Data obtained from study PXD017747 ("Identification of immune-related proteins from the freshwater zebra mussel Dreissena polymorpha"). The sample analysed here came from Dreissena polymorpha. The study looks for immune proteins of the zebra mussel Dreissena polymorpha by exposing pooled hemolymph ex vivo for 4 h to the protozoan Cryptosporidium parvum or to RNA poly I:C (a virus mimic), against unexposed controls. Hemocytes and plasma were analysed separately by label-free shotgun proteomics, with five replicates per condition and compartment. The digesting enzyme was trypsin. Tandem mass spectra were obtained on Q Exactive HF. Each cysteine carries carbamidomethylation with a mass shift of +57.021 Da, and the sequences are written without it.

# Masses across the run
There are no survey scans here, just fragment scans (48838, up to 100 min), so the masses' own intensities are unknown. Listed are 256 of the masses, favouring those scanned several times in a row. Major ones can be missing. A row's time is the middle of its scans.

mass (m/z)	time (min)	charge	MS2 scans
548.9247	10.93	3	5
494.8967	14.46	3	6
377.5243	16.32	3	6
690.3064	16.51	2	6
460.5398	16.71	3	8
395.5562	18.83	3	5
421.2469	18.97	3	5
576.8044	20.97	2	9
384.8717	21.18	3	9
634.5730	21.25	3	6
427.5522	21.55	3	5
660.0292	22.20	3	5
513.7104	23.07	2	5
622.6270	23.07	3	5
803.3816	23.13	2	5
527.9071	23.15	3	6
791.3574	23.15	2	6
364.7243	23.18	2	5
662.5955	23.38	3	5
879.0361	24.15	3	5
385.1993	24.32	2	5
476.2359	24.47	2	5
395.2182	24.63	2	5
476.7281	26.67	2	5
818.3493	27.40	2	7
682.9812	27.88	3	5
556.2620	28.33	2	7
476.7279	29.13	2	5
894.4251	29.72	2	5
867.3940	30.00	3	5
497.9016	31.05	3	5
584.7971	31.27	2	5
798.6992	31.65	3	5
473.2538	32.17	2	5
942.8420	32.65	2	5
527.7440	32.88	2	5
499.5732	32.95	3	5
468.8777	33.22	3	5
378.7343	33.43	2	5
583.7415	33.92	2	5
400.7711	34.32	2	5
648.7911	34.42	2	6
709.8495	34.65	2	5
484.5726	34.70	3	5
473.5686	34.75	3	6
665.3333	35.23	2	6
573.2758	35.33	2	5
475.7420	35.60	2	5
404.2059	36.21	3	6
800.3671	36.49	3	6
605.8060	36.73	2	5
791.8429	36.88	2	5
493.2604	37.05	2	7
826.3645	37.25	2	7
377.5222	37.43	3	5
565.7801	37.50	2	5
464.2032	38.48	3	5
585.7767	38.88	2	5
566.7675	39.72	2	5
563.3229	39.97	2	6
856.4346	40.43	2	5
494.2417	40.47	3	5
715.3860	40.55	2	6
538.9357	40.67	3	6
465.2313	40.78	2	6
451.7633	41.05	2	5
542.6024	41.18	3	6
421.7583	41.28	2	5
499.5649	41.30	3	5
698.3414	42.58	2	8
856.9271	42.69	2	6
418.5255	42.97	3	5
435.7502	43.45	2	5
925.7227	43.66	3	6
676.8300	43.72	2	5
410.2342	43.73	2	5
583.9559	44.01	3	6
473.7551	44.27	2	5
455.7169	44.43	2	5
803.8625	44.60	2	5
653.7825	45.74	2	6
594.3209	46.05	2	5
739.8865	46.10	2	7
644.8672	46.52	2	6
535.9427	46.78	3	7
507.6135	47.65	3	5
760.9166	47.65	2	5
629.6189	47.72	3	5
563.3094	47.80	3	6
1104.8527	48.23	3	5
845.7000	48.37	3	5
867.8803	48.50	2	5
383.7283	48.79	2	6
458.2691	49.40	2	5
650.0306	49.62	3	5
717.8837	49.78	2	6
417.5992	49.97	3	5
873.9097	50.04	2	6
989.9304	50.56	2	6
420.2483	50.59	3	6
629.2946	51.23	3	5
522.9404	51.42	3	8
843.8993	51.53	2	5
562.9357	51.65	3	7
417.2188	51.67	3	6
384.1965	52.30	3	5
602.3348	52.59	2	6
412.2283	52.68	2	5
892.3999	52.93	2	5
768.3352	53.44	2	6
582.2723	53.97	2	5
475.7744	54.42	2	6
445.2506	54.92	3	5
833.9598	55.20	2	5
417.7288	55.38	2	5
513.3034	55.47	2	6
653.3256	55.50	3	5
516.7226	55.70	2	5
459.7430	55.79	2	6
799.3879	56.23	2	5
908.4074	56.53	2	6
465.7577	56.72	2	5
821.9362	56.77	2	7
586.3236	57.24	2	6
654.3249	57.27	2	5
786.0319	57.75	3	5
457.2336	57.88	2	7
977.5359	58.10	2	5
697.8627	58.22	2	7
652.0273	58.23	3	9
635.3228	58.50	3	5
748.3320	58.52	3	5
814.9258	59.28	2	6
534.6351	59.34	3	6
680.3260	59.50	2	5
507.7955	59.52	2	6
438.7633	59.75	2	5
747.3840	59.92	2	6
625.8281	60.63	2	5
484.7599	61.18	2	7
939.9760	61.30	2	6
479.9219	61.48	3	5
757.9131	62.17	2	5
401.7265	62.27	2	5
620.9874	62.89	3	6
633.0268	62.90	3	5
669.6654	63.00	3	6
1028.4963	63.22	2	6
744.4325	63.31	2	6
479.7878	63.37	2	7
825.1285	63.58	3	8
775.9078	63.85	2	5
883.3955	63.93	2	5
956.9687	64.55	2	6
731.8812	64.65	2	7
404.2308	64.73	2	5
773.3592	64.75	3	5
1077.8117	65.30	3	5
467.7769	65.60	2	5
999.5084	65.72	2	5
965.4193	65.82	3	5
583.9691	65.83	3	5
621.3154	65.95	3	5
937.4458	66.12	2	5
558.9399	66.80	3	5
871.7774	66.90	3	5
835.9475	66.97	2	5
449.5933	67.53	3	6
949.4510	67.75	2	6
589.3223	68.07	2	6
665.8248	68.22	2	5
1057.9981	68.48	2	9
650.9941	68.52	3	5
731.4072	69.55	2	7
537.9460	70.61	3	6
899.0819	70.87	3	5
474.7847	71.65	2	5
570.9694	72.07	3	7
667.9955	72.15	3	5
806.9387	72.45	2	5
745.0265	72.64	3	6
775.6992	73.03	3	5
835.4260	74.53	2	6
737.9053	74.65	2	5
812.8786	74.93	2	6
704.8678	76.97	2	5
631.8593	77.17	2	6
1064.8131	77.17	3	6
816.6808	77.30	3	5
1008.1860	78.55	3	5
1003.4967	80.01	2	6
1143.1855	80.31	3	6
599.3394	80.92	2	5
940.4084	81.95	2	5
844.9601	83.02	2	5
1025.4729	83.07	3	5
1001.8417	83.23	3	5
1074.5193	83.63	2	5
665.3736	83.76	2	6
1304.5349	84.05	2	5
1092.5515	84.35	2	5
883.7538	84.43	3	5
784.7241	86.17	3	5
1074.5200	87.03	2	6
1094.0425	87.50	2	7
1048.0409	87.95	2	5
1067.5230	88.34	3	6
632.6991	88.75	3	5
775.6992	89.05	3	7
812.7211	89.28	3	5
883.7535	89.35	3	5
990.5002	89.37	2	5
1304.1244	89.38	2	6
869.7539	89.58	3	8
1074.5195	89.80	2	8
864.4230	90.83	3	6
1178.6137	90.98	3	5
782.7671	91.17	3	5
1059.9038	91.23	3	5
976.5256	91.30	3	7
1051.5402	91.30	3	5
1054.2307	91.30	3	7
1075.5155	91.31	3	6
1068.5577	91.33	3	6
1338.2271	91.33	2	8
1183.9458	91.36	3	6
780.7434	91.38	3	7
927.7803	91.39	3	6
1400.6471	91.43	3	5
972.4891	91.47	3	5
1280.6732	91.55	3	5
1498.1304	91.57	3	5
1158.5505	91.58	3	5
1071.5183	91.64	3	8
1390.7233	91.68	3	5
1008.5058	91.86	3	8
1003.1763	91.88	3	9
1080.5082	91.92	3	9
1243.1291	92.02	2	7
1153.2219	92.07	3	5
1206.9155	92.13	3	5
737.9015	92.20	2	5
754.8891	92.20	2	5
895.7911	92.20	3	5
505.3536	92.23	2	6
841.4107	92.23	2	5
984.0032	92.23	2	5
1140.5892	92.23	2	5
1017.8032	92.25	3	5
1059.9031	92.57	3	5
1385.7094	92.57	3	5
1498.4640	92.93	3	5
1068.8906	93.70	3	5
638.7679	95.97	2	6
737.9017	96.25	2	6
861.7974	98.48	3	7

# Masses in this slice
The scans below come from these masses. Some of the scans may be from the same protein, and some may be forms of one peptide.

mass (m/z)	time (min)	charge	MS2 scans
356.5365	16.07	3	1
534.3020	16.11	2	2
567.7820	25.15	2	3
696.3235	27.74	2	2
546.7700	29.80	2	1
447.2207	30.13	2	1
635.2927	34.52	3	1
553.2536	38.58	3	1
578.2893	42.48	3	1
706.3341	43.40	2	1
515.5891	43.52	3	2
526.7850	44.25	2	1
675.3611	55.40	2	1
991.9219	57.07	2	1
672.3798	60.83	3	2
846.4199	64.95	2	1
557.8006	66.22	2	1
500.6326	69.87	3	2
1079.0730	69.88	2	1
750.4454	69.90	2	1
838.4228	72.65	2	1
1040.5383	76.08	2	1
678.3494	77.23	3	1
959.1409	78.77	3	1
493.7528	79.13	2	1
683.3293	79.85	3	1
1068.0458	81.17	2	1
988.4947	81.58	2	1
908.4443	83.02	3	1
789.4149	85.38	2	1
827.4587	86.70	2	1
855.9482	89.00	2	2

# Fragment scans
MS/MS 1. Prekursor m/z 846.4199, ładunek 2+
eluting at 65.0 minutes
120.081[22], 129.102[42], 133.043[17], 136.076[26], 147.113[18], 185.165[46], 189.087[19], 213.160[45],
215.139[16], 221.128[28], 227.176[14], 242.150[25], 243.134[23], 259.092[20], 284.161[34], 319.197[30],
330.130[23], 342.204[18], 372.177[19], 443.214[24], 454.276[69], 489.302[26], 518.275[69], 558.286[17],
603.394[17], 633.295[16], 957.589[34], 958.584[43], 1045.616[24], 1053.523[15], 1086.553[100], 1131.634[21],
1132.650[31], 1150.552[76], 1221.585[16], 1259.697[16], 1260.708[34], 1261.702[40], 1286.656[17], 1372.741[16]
Suggested sequence: VLEEAPSSFVDPVM[Oxidation]R
Reliability: confident
Fragment assignments:
120.081	imm(F)
185.165	a2
213.160	b2
330.130	int. EEA
342.204	b3
372.177	int. LEE
443.214	int. LEEA
454.276	y4-CH4SO
518.275	y4
633.295	y5
1053.523	y9
1086.553	y10-CH4SO
1150.552	y10
1221.585	y11

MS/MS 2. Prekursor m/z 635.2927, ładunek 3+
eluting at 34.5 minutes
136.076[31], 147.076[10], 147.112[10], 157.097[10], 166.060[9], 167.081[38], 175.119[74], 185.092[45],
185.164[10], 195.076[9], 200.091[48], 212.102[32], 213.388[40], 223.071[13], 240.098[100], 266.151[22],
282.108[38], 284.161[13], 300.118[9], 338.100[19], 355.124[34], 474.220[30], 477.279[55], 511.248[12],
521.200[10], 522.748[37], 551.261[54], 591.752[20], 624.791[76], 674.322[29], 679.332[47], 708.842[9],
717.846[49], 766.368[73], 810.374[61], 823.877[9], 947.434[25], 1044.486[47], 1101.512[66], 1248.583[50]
Suggested sequence: EQDPSVFGPHMSDSSKR
Reliability: confident
Fragment assignments:
157.097	int. PS-CO
167.081	int. PS-H2O
175.119	y1
185.092	int. PS
240.098	b2-H2O
266.151	int. PSV-H2O
282.108	int. DPS-H2O
284.161	int. PSV
300.118	int. DPS
355.124	b3-H2O
474.220	y8²⁺
477.279	y4
511.248	y14³⁺
522.748	y9²⁺
551.261	y10²⁺
624.791	y11²⁺
674.322	y12²⁺
679.332	y6
708.842	y13-H2O²⁺
717.846	y13²⁺
766.368	y14²⁺
810.374	y7
823.877	y15²⁺
947.434	y8
1044.486	y9
1101.512	y10
1248.583	y11

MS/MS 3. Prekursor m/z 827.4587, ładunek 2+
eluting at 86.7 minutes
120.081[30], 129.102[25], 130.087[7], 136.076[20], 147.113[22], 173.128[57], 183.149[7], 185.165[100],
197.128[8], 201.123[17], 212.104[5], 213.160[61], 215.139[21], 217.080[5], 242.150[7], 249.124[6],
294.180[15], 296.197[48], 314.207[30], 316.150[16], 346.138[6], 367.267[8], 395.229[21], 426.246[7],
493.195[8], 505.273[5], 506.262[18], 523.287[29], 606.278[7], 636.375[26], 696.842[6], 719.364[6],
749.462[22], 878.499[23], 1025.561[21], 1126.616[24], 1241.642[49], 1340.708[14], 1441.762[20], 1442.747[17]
Suggested sequence: VLTVDTFELLQTFK
Reliability: confident
Fragment assignments:
120.081	imm(F)
129.102	y1-H2O
130.087	y1-NH3
147.113	y1
173.128	int. TV-CO
185.165	a2
197.128	int. LT-H2O
201.123	int. TV
213.160	b2
215.139	int. LT
217.080	int. DT
242.150	int. LQ
249.124	int. TF
294.180	y2
296.197	b3-H2O
314.207	b3
316.150	int. TVD
395.229	y3
493.195	int. DTFE
505.273	y4-H2O
506.262	y4-NH3
523.287	y4
636.375	y5
749.462	y6
878.499	y7
1025.561	y8
1126.616	y9
1241.642	y10
1340.708	y11
1441.762	y12

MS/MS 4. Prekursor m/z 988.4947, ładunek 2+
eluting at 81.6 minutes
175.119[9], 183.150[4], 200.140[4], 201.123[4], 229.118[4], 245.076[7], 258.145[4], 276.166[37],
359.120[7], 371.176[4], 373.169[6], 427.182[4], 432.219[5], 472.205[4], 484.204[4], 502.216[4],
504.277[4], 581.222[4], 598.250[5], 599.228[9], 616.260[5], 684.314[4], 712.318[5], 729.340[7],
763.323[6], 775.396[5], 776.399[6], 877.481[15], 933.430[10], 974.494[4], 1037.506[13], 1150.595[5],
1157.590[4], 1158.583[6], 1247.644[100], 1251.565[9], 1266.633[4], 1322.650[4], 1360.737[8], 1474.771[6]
Suggested sequence: SGIDENLPICPYLLDTR
Reliability: confident
Fragment assignments:
175.119	y1
201.123	int. ID-CO
229.118	int. ID
245.076	int. DE
258.145	b3
276.166	y2
359.120	int. DEN
371.176	int. PIC
373.169	b4
472.205	int. IDEN
484.204	b5-H2O
502.216	b5
504.277	y4
598.250	b6-H2O
599.228	b6-NH3
616.260	b6
712.318	b7-NH3
729.340	b7
877.481	y7
1037.506	y8
1150.595	y9
1247.644	y10
1360.737	y11
1474.771	y12

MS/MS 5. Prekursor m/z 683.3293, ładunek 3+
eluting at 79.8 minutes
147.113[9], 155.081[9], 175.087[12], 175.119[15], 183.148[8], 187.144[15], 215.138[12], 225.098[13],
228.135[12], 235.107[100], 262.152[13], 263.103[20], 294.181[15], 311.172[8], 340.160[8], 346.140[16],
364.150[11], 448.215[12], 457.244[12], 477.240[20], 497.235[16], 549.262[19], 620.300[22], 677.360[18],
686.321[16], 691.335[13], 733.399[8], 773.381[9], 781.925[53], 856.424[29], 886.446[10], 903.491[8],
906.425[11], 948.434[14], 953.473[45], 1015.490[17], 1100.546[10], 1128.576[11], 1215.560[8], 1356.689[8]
Suggested sequence: DFTLNNKDFPGLNDYFK
Reliability: confident
Fragment assignments:
147.113	y1
155.081	int. PG
187.144	int. TL-CO
215.138	int. TL
228.135	int. LN
235.107	a2
263.103	b2
294.181	y2
346.140	b3-H2O
364.150	b3
457.244	y3
477.240	b4
497.235	int. PGLND
686.321	y5
856.424	y7
948.434	b8
953.473	y8
1100.546	y9
1215.560	y10

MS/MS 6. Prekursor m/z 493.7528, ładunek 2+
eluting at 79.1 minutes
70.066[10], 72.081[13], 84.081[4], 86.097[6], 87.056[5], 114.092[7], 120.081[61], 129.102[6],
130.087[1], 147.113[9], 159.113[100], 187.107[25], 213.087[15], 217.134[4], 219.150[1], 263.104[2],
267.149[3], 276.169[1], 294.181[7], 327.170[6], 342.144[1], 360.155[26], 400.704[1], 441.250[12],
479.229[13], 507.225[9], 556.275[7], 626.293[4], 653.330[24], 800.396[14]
Suggested sequence: SVFPDFFK
Reliability: confident
Fragment assignments:
70.066	imm(P)
72.081	imm(V)
84.081	imm(K-NH3)
120.081	imm(F)
129.102	y1-H2O
130.087	y1-NH3
147.113	y1
159.113	a2
187.107	b2
213.087	int. PD
263.104	int. DF
276.169	y2-H2O
294.181	y2
327.170	y5²⁺
360.155	int. FPD
400.704	y6²⁺
441.250	y3
507.225	int. FPDF
556.275	y4
653.330	y5
800.396	y6

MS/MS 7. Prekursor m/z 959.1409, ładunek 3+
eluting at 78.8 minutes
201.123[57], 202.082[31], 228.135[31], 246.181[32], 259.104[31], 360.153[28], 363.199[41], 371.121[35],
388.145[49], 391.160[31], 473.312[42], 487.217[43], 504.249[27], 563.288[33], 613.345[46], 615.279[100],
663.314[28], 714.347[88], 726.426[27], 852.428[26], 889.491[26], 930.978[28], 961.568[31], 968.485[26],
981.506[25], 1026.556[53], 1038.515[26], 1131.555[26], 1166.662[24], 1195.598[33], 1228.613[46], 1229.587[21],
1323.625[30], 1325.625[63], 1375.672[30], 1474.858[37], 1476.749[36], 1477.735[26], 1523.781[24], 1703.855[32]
Suggested sequence: SNGEILWDTGVGGLTFSDHYLHISTR
Reliability: confident
Fragment assignments:
202.082	b2
228.135	int. GGL
259.104	b3
360.153	a4
363.199	y3
371.121	b4-NH3
388.145	b4
613.345	y5
726.426	y6
852.428	y15²⁺
889.491	y7
1026.556	y8
1038.515	y19²⁺
1131.555	y20²⁺
1228.613	y10
1229.587	b12
1375.672	y11
1703.855	y15

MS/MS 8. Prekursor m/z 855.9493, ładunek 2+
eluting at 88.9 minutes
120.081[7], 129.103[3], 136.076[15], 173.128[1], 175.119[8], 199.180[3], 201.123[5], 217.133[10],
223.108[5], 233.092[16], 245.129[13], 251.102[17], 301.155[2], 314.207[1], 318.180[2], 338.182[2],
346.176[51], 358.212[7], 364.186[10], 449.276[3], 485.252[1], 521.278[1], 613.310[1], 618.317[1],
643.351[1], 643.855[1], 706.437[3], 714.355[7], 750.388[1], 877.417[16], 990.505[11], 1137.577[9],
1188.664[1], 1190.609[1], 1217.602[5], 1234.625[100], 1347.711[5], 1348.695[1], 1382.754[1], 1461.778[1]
Suggested sequence: YSLLPFLYTQFYR
Reliability: confident
Fragment assignments:
120.081	imm(F)
136.076	imm(Y)
173.128	int. SL-CO
175.119	y1
201.123	int. SL
217.133	int. PF-CO
223.108	a2
233.092	b2-H2O
245.129	int. PF
251.102	b2
314.207	int. SLL
338.182	y2
346.176	b3-H2O
358.212	int. LPF
364.186	b3
485.252	y3
521.278	int. PFLY
613.310	y4
714.355	y5
877.417	y6
990.505	y7
1137.577	y8
1217.602	y9-NH3
1234.625	y9
1347.711	y10

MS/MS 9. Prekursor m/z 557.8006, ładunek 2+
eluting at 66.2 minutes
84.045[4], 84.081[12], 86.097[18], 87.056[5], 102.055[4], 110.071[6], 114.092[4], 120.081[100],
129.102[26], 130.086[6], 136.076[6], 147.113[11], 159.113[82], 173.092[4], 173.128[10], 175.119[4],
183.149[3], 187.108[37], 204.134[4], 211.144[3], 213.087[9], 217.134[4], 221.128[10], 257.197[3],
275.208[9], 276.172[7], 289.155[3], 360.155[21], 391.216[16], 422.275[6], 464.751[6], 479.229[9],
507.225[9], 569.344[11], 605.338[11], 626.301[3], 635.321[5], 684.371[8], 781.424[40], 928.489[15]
Relative to scan 6, this peptide measures about 128.10 Da heavier. Shared peaks include scan 6's b2 and y1. Shifted by that mass, divided by the ion's charge: that scan's y2 to 422.275 (y3 here), y3 to 569.344 (y4 here), y4 to 684.371 (y5 here), y5 to 781.424 (y6 here), y5²⁺ to 391.216 (y6²⁺ here).
Suggested sequence: SVFPDFFKK
Reliability: confident
Fragment assignments:
84.081	imm(K-NH3)
120.081	imm(F)
129.102	y1-H2O
130.086	y1-NH3
147.113	y1
159.113	a2
187.108	b2
213.087	int. PD
257.197	y2-H2O
275.208	y2
276.172	int. FK
360.155	int. FPD
391.216	y6²⁺
422.275	y3
464.751	y7²⁺
507.225	int. FPDF
569.344	y4
635.321	int. PDFFK
684.371	y5
781.424	y6
928.489	y7

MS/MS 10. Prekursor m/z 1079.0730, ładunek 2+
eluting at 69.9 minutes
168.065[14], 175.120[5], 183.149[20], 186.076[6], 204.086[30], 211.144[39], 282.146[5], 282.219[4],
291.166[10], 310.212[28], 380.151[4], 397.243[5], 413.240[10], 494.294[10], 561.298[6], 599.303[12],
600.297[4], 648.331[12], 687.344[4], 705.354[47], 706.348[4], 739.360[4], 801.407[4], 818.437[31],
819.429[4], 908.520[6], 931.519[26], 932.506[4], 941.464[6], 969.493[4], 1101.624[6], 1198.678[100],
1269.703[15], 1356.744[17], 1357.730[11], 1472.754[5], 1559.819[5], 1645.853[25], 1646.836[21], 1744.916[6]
Suggested sequence: TTPLVSSDSAPGIIIGSGNVGSK
Reliability: confident
Fragment assignments:
183.149	int. PL-CO
211.144	int. PL
282.146	b3-H2O
291.166	y3
310.212	int. PLV
397.243	int. PLVS
413.240	b4
494.294	b5-H2O
561.298	y6
599.303	int. PLVSSD
648.331	y7
687.344	y8-H2O
705.354	y8
801.407	b8
818.437	y9
931.519	y10
941.464	b10-H2O
1101.624	y12
1198.678	y13
1269.703	y14
1356.744	y15
1645.853	y18
1744.916	y19

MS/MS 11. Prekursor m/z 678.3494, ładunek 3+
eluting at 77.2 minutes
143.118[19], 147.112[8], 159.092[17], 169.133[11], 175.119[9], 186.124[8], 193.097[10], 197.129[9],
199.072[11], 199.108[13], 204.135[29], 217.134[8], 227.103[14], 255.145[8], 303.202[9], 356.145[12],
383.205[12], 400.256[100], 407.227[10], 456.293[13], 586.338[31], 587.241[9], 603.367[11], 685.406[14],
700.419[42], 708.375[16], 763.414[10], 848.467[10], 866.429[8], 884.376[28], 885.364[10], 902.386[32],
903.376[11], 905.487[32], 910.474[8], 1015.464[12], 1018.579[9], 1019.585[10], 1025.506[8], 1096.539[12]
Suggested sequence: ESVNDKNDILGYVWPVGK
Reliability: confident
Fragment assignments:
147.112	y1
159.092	imm(W)
169.133	int. PV-CO
186.124	y2-H2O
197.129	int. PV
199.072	b2-H2O
204.135	y2
303.202	y3
383.205	int. VWP
400.256	y4
586.338	y5
685.406	y6
848.467	y7
884.376	b8-H2O
885.364	b8-NH3
902.386	b8
905.487	y8
1015.464	b9
1018.579	y9
1019.585	y9 iso1

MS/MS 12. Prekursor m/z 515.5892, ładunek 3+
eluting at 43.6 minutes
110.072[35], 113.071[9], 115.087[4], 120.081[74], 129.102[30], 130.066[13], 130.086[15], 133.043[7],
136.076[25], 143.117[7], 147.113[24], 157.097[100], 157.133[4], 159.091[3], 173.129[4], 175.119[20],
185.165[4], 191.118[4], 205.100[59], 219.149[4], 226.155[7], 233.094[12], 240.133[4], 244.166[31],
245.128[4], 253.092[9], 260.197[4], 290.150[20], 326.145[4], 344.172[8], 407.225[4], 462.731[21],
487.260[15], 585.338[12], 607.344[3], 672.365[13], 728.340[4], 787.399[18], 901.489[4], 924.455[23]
Suggested sequence: TMAAFVHDSPNNLK
Reliability: confident
Fragment assignments:
110.072	imm(H)
120.081	imm(F)
129.102	y1-H2O
130.086	y1-NH3
147.113	y1
205.100	a2
233.094	b2
253.092	int. HD
260.197	y2
290.150	int. AAF
326.145	int. PNN
462.731	y8²⁺
585.338	y5
672.365	y6
787.399	y7
924.455	y8

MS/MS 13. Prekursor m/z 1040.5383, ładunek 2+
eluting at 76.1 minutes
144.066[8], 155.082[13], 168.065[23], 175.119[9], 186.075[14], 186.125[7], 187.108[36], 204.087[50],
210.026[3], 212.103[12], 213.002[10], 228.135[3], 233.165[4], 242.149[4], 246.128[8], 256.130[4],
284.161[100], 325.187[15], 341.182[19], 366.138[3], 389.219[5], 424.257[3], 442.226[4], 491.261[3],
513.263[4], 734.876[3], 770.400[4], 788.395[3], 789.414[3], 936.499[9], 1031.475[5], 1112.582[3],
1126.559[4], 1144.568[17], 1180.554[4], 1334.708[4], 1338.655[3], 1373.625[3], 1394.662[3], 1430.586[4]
Suggested sequence: CITKDGIQDLPNIVATGPPA
Reliability: probable
Fragment assignments:
155.082	int. GP
187.108	y2
212.103	int. PN
228.135	int. NI
242.149	int. IQ
246.128	a2
256.130	int. TGP
284.161	y3
325.187	int. LPN
341.182	y4
424.257	int. PNIV
442.226	y5
513.263	y6
734.876	b13²⁺
788.395	b7
936.499	y10
1031.475	b9
1126.559	b10-H2O
1144.568	b10
1338.655	b12-NH3

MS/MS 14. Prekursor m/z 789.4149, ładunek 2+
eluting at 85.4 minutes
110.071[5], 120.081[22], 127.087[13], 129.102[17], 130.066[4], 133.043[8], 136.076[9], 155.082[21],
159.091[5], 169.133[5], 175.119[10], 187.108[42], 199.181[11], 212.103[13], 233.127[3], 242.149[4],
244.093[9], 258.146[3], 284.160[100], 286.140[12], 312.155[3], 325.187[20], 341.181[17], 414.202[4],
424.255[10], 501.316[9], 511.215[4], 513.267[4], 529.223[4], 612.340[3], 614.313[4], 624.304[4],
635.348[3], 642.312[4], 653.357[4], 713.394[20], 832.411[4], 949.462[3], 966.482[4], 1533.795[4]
Against scan 13, this peptide measures about 502.25 Da lighter. Recurring here: that scan's y2, y3, y4 and y6. Shifted by that mass: that scan's b7 to 286.140 (b3 here), b9 to 529.223 (b5 here), b10 to 642.312 (b6 here).
Suggested sequence: DGIQDLPNIVATGPPA
Reliability: confident
Fragment assignments:
127.087	int. GP-CO
155.082	int. GP
187.108	y2
212.103	int. PN
242.149	int. IQ
244.093	int. QD
258.146	a3
284.160	y3
286.140	b3
325.187	int. LPN
341.181	y4
414.202	b4
424.255	int. PNIV
511.215	b5-H2O
513.267	y6
529.223	b5
612.340	y7
614.313	a6
624.304	b6-H2O
642.312	b6
949.462	b9-NH3
966.482	b9

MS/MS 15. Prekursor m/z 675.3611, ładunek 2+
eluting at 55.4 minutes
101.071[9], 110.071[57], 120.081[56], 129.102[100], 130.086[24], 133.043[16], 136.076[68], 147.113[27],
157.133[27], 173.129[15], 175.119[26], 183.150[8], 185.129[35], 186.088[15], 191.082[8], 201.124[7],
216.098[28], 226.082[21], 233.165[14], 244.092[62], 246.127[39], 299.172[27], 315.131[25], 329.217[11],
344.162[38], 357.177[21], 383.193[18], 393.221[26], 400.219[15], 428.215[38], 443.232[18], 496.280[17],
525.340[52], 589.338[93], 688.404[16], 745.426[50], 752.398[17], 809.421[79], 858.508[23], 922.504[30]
Suggested sequence: LANEIGYPVM[Oxidation]VK
Reliability: confident
Fragment assignments:
129.102	y1-H2O
130.086	y1-NH3
136.076	imm(Y)
147.113	y1
157.133	a2
185.129	b2
299.172	b3
315.131	int. ANE
329.217	y3-CH4SO
344.162	int. PVM[Oxidation]
357.177	int. NEI
393.221	y3
400.219	a4
428.215	b4
443.232	int. PVM[Oxidation]V
525.340	y5-CH4SO
589.338	y5
688.404	y6-CH4SO
745.426	y7-CH4SO
752.398	y6
809.421	y7
858.508	y8-CH4SO
922.504	y8

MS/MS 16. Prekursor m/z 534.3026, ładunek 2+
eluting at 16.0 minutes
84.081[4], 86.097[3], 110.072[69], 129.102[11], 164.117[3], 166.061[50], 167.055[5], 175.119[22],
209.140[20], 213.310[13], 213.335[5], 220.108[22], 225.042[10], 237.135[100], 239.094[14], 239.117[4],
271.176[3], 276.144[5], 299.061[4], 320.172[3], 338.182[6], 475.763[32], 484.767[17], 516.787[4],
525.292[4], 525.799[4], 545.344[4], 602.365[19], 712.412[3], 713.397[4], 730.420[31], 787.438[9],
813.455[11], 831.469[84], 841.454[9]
Suggested sequence: VHTQGGTVIR
Reliability: confident
Fragment assignments:
86.097	imm(L/I)
110.072	imm(H)
175.119	y1
209.140	a2
237.135	b2
271.176	y2-NH3
320.172	b3-H2O
338.182	b3
475.763	y9-H2O²⁺
484.767	y9²⁺
525.292	p-H2O²⁺
545.344	y5
602.365	y6
712.412	y7-H2O
713.397	y7-NH3
730.420	y7
813.455	y8-H2O
831.469	y8

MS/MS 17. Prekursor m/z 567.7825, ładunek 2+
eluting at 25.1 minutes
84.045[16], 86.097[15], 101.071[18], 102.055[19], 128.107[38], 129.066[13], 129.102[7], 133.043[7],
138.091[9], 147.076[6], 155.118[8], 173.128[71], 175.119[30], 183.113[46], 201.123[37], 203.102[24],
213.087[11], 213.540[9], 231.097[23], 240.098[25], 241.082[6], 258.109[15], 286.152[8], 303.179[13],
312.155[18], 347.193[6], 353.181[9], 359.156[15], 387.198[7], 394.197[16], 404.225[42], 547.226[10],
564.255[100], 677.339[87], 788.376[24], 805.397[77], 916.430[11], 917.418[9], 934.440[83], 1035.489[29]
Suggested sequence: VTEQLCTQR
Reliability: confident
Fragment assignments:
84.045	imm(E-H2O)
86.097	imm(L/I)
101.071	imm(Q)
102.055	imm(E)
133.043	imm(C(cam))
173.128	a2
175.119	y1
183.113	b2-H2O
201.123	b2
203.102	int. TE-CO
213.087	int. TE-H2O
231.097	int. TE
240.098	int. EQ-H2O
258.109	int. EQ
286.152	y2-NH3
303.179	y2
312.155	b3-H2O
359.156	int. TEQ
387.198	y3-NH3
394.197	y6-H2O²⁺
404.225	y3
547.226	y4-NH3
564.255	y4
677.339	y5
788.376	y6-NH3
805.397	y6
916.430	y7-H2O
917.418	y7-NH3
934.440	y7
1035.489	y8

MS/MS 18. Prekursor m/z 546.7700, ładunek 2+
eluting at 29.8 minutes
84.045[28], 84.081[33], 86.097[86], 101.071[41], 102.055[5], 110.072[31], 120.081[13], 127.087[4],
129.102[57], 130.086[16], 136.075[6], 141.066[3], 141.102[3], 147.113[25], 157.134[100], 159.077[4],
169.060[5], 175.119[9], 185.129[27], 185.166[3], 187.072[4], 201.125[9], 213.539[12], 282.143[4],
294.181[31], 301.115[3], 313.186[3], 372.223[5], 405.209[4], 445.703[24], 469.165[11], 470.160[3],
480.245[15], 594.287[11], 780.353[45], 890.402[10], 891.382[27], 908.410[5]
Suggested sequence: ALQGENGEFK
Reliability: confident
Fragment assignments:
84.045	imm(E-H2O)
84.081	imm(K-NH3)
86.097	imm(L/I)
101.071	imm(Q)
102.055	imm(E)
120.081	imm(F)
129.102	y1-H2O
130.086	y1-NH3
147.113	y1
157.134	a2
159.077	int. GE-CO
169.060	int. GE-H2O
185.129	b2
187.072	int. GE
294.181	y2
301.115	int. GEN
313.186	b3
405.209	y3-H2O
445.703	y8-H2O²⁺
480.245	y4
594.287	y5
780.353	y7
890.402	y8-H2O
891.382	y8-NH3
908.410	y8

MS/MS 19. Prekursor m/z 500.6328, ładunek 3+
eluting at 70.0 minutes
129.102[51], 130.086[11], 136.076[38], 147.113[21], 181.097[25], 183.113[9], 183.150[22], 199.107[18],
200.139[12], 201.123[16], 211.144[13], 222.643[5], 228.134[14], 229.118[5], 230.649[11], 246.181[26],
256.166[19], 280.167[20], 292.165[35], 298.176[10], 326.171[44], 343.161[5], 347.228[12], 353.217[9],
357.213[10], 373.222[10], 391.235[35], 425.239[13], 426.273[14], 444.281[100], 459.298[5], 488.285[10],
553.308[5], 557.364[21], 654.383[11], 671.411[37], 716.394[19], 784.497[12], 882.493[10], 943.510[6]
Suggested sequence: YKVPLDLNLPTVK
Reliability: confident
Fragment assignments:
129.102	y1-H2O
130.086	y1-NH3
136.076	imm(Y)
147.113	y1
181.097	int. PT-H2O
183.113	int. TV-H2O
183.150	int. PL-CO
199.107	int. PT
200.139	int. LN-CO
201.123	int. TV
211.144	int. PL
222.643	y4²⁺
228.134	int. LN
229.118	int. LD
246.181	y2
280.167	int. PTV-H2O
292.165	b2
298.176	int. PTV
326.171	int. PLD
343.161	int. DLN
347.228	y3
373.222	b3-H2O
391.235	b3
425.239	int. VPLD
426.273	y4-H2O
444.281	y4
488.285	b4
557.364	y5
654.383	y6-NH3
671.411	y6
716.394	b6
784.497	y7
882.493	y8-NH3
943.510	b8

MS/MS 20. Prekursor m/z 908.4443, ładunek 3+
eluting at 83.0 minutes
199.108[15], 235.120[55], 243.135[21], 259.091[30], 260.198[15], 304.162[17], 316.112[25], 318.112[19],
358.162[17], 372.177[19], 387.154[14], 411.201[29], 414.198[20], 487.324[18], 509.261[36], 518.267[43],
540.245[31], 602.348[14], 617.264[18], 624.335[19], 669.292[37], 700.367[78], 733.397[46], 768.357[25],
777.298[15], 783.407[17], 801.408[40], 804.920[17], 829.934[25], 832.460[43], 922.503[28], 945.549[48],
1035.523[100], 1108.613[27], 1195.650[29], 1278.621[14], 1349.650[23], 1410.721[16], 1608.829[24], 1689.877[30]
Suggested sequence: MADEAVCIGPAPTSQSYLVMDNILK
Reliability: confident
Fragment assignments:
260.198	y2
316.112	int. ADE
318.112	b3
387.154	int. ADEA
414.198	int. PTSQ
487.324	y4
602.348	y5
617.264	b6
733.397	y6
777.298	b7
804.920	y14²⁺
832.460	y7
945.549	y8
1108.613	y9
1195.650	y10
1410.721	y12
1608.829	y14

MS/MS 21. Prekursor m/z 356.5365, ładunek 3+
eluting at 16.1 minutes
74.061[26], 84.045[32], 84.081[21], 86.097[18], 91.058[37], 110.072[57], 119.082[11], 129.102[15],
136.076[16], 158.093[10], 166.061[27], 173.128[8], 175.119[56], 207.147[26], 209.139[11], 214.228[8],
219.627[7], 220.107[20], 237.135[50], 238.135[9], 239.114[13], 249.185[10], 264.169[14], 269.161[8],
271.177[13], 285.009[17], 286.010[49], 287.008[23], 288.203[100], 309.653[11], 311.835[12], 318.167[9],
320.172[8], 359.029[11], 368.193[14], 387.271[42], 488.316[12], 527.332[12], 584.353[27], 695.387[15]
Suggested sequence: VHTQGGTVIR
Reliability: confident
Fragment assignments:
74.061	imm(T)
84.045	imm(Q-NH3)
86.097	imm(L/I)
110.072	imm(H)
158.093	y1-NH3
175.119	y1
209.139	a2
237.135	b2
239.114	int. HT
264.169	y5-H2O²⁺
271.177	y2-NH3
288.203	y2
320.172	b3-H2O
387.271	y3
488.316	y4
527.332	y5-H2O
584.353	y6-H2O

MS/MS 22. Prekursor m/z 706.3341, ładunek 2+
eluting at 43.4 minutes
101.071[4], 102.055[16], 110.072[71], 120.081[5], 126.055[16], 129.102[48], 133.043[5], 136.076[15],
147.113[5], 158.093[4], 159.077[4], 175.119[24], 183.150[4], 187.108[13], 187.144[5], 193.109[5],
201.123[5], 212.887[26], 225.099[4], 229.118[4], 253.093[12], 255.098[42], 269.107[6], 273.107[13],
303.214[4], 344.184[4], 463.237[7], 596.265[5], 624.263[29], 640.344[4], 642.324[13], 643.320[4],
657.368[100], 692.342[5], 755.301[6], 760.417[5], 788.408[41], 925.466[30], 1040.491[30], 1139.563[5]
Suggested sequence: [Acetyl]-TEVDHMPQTGVR
Reliability: confident
Fragment assignments:
101.071	imm(Q)
102.055	imm(E)
110.072	imm(H)
158.093	y1-NH3
159.077	int. TG
175.119	y1
201.123	int. EV-CO
225.099	int. DH-CO
229.118	int. EV
253.093	int. DH
255.098	b2-H2O
269.107	int. HM
273.107	b2
344.184	a3
463.237	y8²⁺
596.265	a5
624.263	b5
640.344	y6-NH3
657.368	y6
755.301	b6
788.408	y7
925.466	y8
1040.491	y9
1139.563	y10

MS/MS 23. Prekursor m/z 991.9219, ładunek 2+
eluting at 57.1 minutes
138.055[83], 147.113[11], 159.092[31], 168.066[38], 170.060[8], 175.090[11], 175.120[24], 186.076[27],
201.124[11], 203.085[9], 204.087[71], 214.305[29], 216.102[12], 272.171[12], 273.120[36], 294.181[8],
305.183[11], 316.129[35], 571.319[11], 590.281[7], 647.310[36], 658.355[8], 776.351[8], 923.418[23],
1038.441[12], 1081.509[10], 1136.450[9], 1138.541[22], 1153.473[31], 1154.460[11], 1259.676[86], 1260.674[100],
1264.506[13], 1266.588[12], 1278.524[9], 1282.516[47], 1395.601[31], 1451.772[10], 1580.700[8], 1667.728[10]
Suggested sequence: WESGQIEDDFEGGNNSAK
Reliability: confident
Fragment assignments:
147.113	y1
159.092	imm(W)
201.124	y2-NH3
273.120	int. SGQ
305.183	y3
316.129	b2
590.281	y6
647.310	y7
776.351	y8
923.418	y9
1038.441	y10
1136.450	y11-NH3
1153.473	y11
1264.506	y12-H2O
1282.516	y12
1395.601	y13
1580.700	y15
1667.728	y16

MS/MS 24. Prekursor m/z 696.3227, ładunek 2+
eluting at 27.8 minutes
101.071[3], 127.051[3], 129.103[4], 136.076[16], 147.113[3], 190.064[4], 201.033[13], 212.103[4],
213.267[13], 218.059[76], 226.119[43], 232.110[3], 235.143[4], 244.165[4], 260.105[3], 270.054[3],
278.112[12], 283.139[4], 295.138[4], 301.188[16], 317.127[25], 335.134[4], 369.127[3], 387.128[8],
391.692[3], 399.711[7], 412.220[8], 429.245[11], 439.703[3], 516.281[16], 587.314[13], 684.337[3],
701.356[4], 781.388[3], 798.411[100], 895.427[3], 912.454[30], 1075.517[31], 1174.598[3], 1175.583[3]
Suggested sequence: GCVYNPNASQGPK
Reliability: confident
Fragment assignments:
101.071	imm(Q)
129.103	y1-H2O
136.076	imm(Y)
147.113	y1
190.064	a2
212.103	int. NP
218.059	b2
232.110	int. CV-CO
244.165	y2
260.105	int. CV
278.112	int. YN
283.139	int. PNA
301.188	y3
317.127	b3
399.711	y8²⁺
412.220	y4-NH3
429.245	y4
516.281	y5
587.314	y6
684.337	y7-NH3
701.356	y7
781.388	y8-NH3
798.411	y8
895.427	y9-NH3
912.454	y9
1075.517	y10
1174.598	y11

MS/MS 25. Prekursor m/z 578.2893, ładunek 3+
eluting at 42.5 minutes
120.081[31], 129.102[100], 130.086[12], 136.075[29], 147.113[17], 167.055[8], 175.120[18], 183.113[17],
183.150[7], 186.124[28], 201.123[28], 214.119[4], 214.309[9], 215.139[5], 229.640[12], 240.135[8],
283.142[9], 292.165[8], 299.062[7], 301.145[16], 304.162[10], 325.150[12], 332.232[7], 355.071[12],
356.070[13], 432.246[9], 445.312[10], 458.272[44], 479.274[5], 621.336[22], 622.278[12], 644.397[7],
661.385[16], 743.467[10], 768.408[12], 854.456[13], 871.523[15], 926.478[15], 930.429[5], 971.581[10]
Suggested sequence: QPRPCPAGTFYPVSR
Reliability: probable
Fragment assignments:
120.081	imm(F)
136.075	imm(Y)
175.120	y1
229.640	y4²⁺
458.272	y4
479.274	b4
621.336	y5
622.278	b5-NH3
768.408	y6
926.478	y8

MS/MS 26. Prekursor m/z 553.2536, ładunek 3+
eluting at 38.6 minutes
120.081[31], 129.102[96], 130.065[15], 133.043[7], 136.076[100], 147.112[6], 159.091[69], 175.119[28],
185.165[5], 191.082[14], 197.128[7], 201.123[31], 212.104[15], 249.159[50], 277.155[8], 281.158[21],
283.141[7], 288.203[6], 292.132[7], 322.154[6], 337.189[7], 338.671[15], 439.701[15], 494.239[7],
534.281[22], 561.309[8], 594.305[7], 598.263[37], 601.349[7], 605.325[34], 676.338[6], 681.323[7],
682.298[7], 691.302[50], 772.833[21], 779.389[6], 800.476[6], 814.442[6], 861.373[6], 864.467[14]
Suggested sequence: IYWSTESDDERTR
Reliability: confident
Fragment assignments:
136.076	imm(Y)
159.091	imm(W)
175.119	y1
249.159	a2
277.155	b2
281.158	y4²⁺
338.671	y5²⁺
439.701	y7²⁺
561.309	y4
598.263	y10²⁺
676.338	y5
682.298	y11-H2O²⁺
691.302	y11²⁺
772.833	y12²⁺
861.373	y7-NH3

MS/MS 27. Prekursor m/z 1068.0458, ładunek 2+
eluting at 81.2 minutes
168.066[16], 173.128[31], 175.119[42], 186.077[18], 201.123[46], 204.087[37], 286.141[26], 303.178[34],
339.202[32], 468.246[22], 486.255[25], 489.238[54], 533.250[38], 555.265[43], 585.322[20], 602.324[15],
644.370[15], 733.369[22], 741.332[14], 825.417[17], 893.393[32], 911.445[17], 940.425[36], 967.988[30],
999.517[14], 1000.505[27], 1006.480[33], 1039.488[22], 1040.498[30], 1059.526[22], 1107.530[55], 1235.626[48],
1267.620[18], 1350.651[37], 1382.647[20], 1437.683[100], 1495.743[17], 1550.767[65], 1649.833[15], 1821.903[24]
Suggested sequence: SLLGDVLSDKTLCMIGEQR
Reliability: confident
Fragment assignments:
173.128	a2
175.119	y1
201.123	b2
286.141	int. LGD
303.178	y2
468.246	b5-H2O
486.255	b5
489.238	y4
585.322	b6
602.324	y5
733.369	y6
825.417	y14²⁺
893.393	y7
911.445	y16²⁺
967.988	y17²⁺
1006.480	y8
1059.526	p-NH3²⁺
1107.530	y9
1235.626	y10
1350.651	y11
1437.683	y12
1550.767	y13
1649.833	y14
1821.903	y16

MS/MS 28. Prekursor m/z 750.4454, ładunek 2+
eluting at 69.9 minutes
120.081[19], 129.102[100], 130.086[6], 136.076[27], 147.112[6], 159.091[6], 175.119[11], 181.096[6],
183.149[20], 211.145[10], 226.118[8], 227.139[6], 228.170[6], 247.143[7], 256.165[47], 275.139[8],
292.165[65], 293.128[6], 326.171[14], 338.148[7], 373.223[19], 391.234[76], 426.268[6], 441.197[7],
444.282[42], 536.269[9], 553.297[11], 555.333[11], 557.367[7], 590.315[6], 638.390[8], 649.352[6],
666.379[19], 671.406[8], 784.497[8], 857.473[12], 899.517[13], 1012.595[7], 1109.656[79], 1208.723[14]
The same neutral mass as scan 19, in a different charge state and at about the same time. Shared peaks include that scan's b2, b3, y1, y4, y5, y6 and y7.
Suggested sequence: YKVPLDLNLPTVK
Reliability: confident
Fragment assignments:
129.102	y1-H2O
130.086	y1-NH3
136.076	imm(Y)
147.112	y1
183.149	int. PL-CO
211.145	int. PL
228.170	y2-H2O
275.139	b2-NH3
292.165	b2
326.171	int. PLD
373.223	b3-H2O
391.234	b3
426.268	y4-H2O
444.282	y4
553.297	int. PLDLN
555.333	y10²⁺
557.367	y5
666.379	int. PLDLNL
671.406	y6
784.497	y7
899.517	y8
1012.595	y9
1109.656	y10
1208.723	y11

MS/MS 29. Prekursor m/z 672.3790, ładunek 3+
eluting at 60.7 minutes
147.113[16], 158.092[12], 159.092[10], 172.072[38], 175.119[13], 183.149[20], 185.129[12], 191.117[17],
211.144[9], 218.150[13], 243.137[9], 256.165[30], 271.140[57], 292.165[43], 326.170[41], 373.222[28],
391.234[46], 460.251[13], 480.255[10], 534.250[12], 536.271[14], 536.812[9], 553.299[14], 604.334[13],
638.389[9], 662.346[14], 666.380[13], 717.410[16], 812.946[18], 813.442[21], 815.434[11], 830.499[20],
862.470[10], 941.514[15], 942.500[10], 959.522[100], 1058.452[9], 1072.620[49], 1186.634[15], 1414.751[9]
Relative to scan 19, the neutral mass is about 515.24 Da heavier. The peaks in common include scan 19's b2, b3 and y1. Shifted by that mass, divided by the ion's charge: scan 19's y3 to 862.470 (y8 here), y4 to 959.522 (y9 here), y4²⁺ to 480.255 (y9²⁺ here), y6 to 1186.634 (y11 here).
Suggested sequence: YKVPLDLNLPTVKGDNTK
Reliability: confident
Fragment assignments:
147.113	y1
183.149	int. PL-CO
211.144	int. PL
292.165	b2
326.170	int. PLD
373.222	b3-H2O
391.234	b3
480.255	y9²⁺
534.250	y5
553.299	int. PLDLN
662.346	y6
666.380	p-H2O³⁺
812.946	y15²⁺
813.442	y15²⁺ iso1
862.470	y8
941.514	y9-H2O
942.500	y9-NH3
959.522	y9
1186.634	y11
1414.751	y13
Likely interfering peptide: NGVLEIIKEEAK (2+), giving b2 172.072, y2 218.150, b3 271.140, y5 604.334, y6 717.410, y7 830.499, y9 1072.620

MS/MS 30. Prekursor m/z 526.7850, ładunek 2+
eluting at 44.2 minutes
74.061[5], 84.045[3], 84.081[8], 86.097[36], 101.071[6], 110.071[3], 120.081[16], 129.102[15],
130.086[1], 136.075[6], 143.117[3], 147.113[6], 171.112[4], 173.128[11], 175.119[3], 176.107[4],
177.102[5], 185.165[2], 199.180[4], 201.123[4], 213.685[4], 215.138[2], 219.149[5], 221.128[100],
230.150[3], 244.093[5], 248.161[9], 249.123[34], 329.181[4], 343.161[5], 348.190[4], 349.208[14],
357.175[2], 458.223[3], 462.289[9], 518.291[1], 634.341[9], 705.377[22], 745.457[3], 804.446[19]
Suggested sequence: TFVAGDITTK
Reliability: confident
Fragment assignments:
74.061	a1
84.081	imm(K-NH3)
86.097	imm(L/I)
120.081	imm(F)
129.102	y1-H2O
130.086	y1-NH3
143.117	int. VA-CO
147.113	y1
171.112	int. VA
215.138	int. IT
221.128	a2
230.150	y2-H2O
244.093	int. AGD
248.161	y2
249.123	b2
343.161	int. VAGD
348.190	b3
349.208	y3
357.175	int. AGDI
462.289	y4
634.341	y6
705.377	y7
804.446	y8

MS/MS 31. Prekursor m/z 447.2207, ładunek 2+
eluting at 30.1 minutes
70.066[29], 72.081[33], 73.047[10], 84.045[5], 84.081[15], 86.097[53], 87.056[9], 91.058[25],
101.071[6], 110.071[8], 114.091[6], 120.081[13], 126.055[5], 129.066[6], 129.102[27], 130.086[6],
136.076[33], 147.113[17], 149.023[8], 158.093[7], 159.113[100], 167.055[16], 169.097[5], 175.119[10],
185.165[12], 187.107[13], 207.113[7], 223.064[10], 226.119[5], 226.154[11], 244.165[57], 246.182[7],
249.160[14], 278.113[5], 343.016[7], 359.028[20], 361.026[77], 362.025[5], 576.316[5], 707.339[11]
Suggested sequence: no peptide assigned

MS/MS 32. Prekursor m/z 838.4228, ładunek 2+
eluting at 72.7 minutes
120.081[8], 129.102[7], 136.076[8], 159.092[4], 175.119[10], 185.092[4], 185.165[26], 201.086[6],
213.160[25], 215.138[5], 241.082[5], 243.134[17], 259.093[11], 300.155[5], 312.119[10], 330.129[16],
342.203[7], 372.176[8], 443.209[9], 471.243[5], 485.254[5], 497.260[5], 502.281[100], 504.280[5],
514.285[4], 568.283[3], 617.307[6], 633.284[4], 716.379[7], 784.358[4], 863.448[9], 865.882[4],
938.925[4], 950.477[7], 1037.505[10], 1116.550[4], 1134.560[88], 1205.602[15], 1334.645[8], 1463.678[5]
Compared with scan 1, the neutral mass is about 15.99 Da lighter. Shared peaks include that scan's b2 and b3. Moved by the same mass: scan 1's y4 to 502.281, y5 to 617.307, y10 to 1134.560, y11 to 1205.602.
Suggested sequence: VLEEAPSSFVDPVMR
Reliability: confident
Fragment assignments:
120.081	imm(F)
175.119	y1
185.092	int. PS
185.165	a2
201.086	int. EA
213.160	b2
215.138	int. LE-CO
241.082	int. EE-H2O
243.134	int. LE
259.093	int. EE
312.119	int. EEA-H2O
330.129	int. EEA
342.203	b3
372.176	int. LEE
471.243	b4
485.254	y4-NH3
502.281	y4
617.307	y5
633.284	int. PSSFVD
716.379	y6
863.448	y7
950.477	y8
1037.505	y9
1116.550	y10-H2O
1134.560	y10
1205.602	y11
1334.645	y12
1463.678	y13

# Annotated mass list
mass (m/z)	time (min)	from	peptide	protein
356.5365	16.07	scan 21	VHTQGGTVIR	Maltase (A0A9D3Y8W0)
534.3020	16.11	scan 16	VHTQGGTVIR	Maltase (A0A9D3Y8W0)
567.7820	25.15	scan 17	VTEQLCTQR	Maltase (A0A9D3Y8W0)
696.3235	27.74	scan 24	GCVYNPNASQGPK	Maltase (A0A9D3Y8W0)
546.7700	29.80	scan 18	ALQGENGEFK	Maltase (A0A9D3Y8W0)
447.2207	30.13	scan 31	unassigned	-
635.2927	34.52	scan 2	EQDPSVFGPHMSDSSKR	Maltase (A0A9D3Y8W0)
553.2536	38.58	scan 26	IYWSTESDDERTR	Maltase (A0A9D3Y8W0)
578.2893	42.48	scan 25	QPRPCPAGTFYPVSR	Sortilin-related receptor (A0A9D4RJF5)
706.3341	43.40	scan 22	[Acetyl]-TEVDHMPQTGVR	Calponin-homology (CH) domain-containing protein (A0A9D4LE94)
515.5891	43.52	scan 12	TMAAFVHDSPNNLK	Maltase (A0A9D3Y8W0)
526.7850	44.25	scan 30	TFVAGDITTK	Propionyl-CoA carboxylase alpha chain, mitochondrial (A0A9D4JEA1)
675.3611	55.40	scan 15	LANEIGYPVM[Oxidation]VK	Propionyl-CoA carboxylase alpha chain, mitochondrial (A0A9D4JEA1)
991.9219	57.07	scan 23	WESGQIEDDFEGGNNSAK	Calponin-homology (CH) domain-containing protein (A0A9D4LE94)
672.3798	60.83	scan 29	YKVPLDLNLPTVKGDNTK	Maltase (A0A9D3Y8W0)
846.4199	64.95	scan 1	VLEEAPSSFVDPVM[Oxidation]R	Propionyl-CoA carboxylase alpha chain, mitochondrial (A0A9D4JEA1)
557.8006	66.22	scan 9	SVFPDFFKK	Maltase (A0A9D3Y8W0)
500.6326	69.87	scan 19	YKVPLDLNLPTVK	Maltase (A0A9D3Y8W0)
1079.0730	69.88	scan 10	TTPLVSSDSAPGIIIGSGNVGSK	Sortilin-related receptor (A0A9D4RJF5)
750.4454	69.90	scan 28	YKVPLDLNLPTVK	Maltase (A0A9D3Y8W0)
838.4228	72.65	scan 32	VLEEAPSSFVDPVMR	Propionyl-CoA carboxylase alpha chain, mitochondrial (A0A9D4JEA1)
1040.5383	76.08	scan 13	CITKDGIQDLPNIVATGPPA	Proteasome subunit beta (A0A9D4NQJ9)
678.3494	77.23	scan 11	ESVNDKNDILGYVWPVGK	Maltase (A0A9D3Y8W0)
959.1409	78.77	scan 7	SNGEILWDTGVGGLTFSDHYLHISTR	Maltase (A0A9D3Y8W0)
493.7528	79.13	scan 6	SVFPDFFK	Maltase (A0A9D3Y8W0)
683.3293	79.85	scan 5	DFTLNNKDFPGLNDYFK	Maltase (A0A9D3Y8W0)
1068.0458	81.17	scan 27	SLLGDVLSDKTLCMIGEQR	Maltase (A0A9D3Y8W0)
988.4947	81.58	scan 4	SGIDENLPICPYLLDTR	Sortilin-related receptor (A0A9D4RJF5)
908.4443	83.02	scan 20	MADEAVCIGPAPTSQSYLVMDNILK	Propionyl-CoA carboxylase alpha chain, mitochondrial (A0A9D4JEA1)
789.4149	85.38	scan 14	DGIQDLPNIVATGPPA	Proteasome subunit beta (A0A9D4NQJ9)
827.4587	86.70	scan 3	VLTVDTFELLQTFK	VWFA domain-containing protein (A0A9D4QMB7)
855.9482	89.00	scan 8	YSLLPFLYTQFYR	Maltase (A0A9D3Y8W0)

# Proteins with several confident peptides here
- Scans 1, 15, 20, 30 and 32: 4 peptides of Propionyl-CoA carboxylase alpha chain, mitochondrial (DPMN_138067, A0A9D4JEA1). These scans cover residues 76-100, 179-190, 270-284 and 464-473 of its 699 residues.
- Scans 2, 5, 6, 7, 8, 9, 11, 12, 16, 17, 18, 19, 21, 24, 26, 27, 28 and 29: 16 peptides of Maltase (DPMN_083432, A0A9D3Y8W0). These scans cover residues 224-241, 535-543, 1007-1019, 1033-1054, 1160-1185, 1353-1369, 1417-1434, 1512-1525, 1536-1545, 2431-2449, 2568-2584 and 2590-2612 of its 2752 residues.
- Scans 4, 10 and 25: 3 peptides of Sortilin-related receptor (DPMN_031557, A0A9D4RJF5). These scans cover residues 484-506, 713-727 and 1460-1476 of its 1642 residues.
- Scans 13 and 14: 2 peptides of Proteasome subunit beta (DPMN_022449, A0A9D4NQJ9). These scans cover residues 182-201 of its 201 residues.
- Scans 22 and 23: 2 peptides of Calponin-homology (CH) domain-containing protein (DPMN_099629, A0A9D4LE94). These scans cover residues 2-31 of its 93 residues.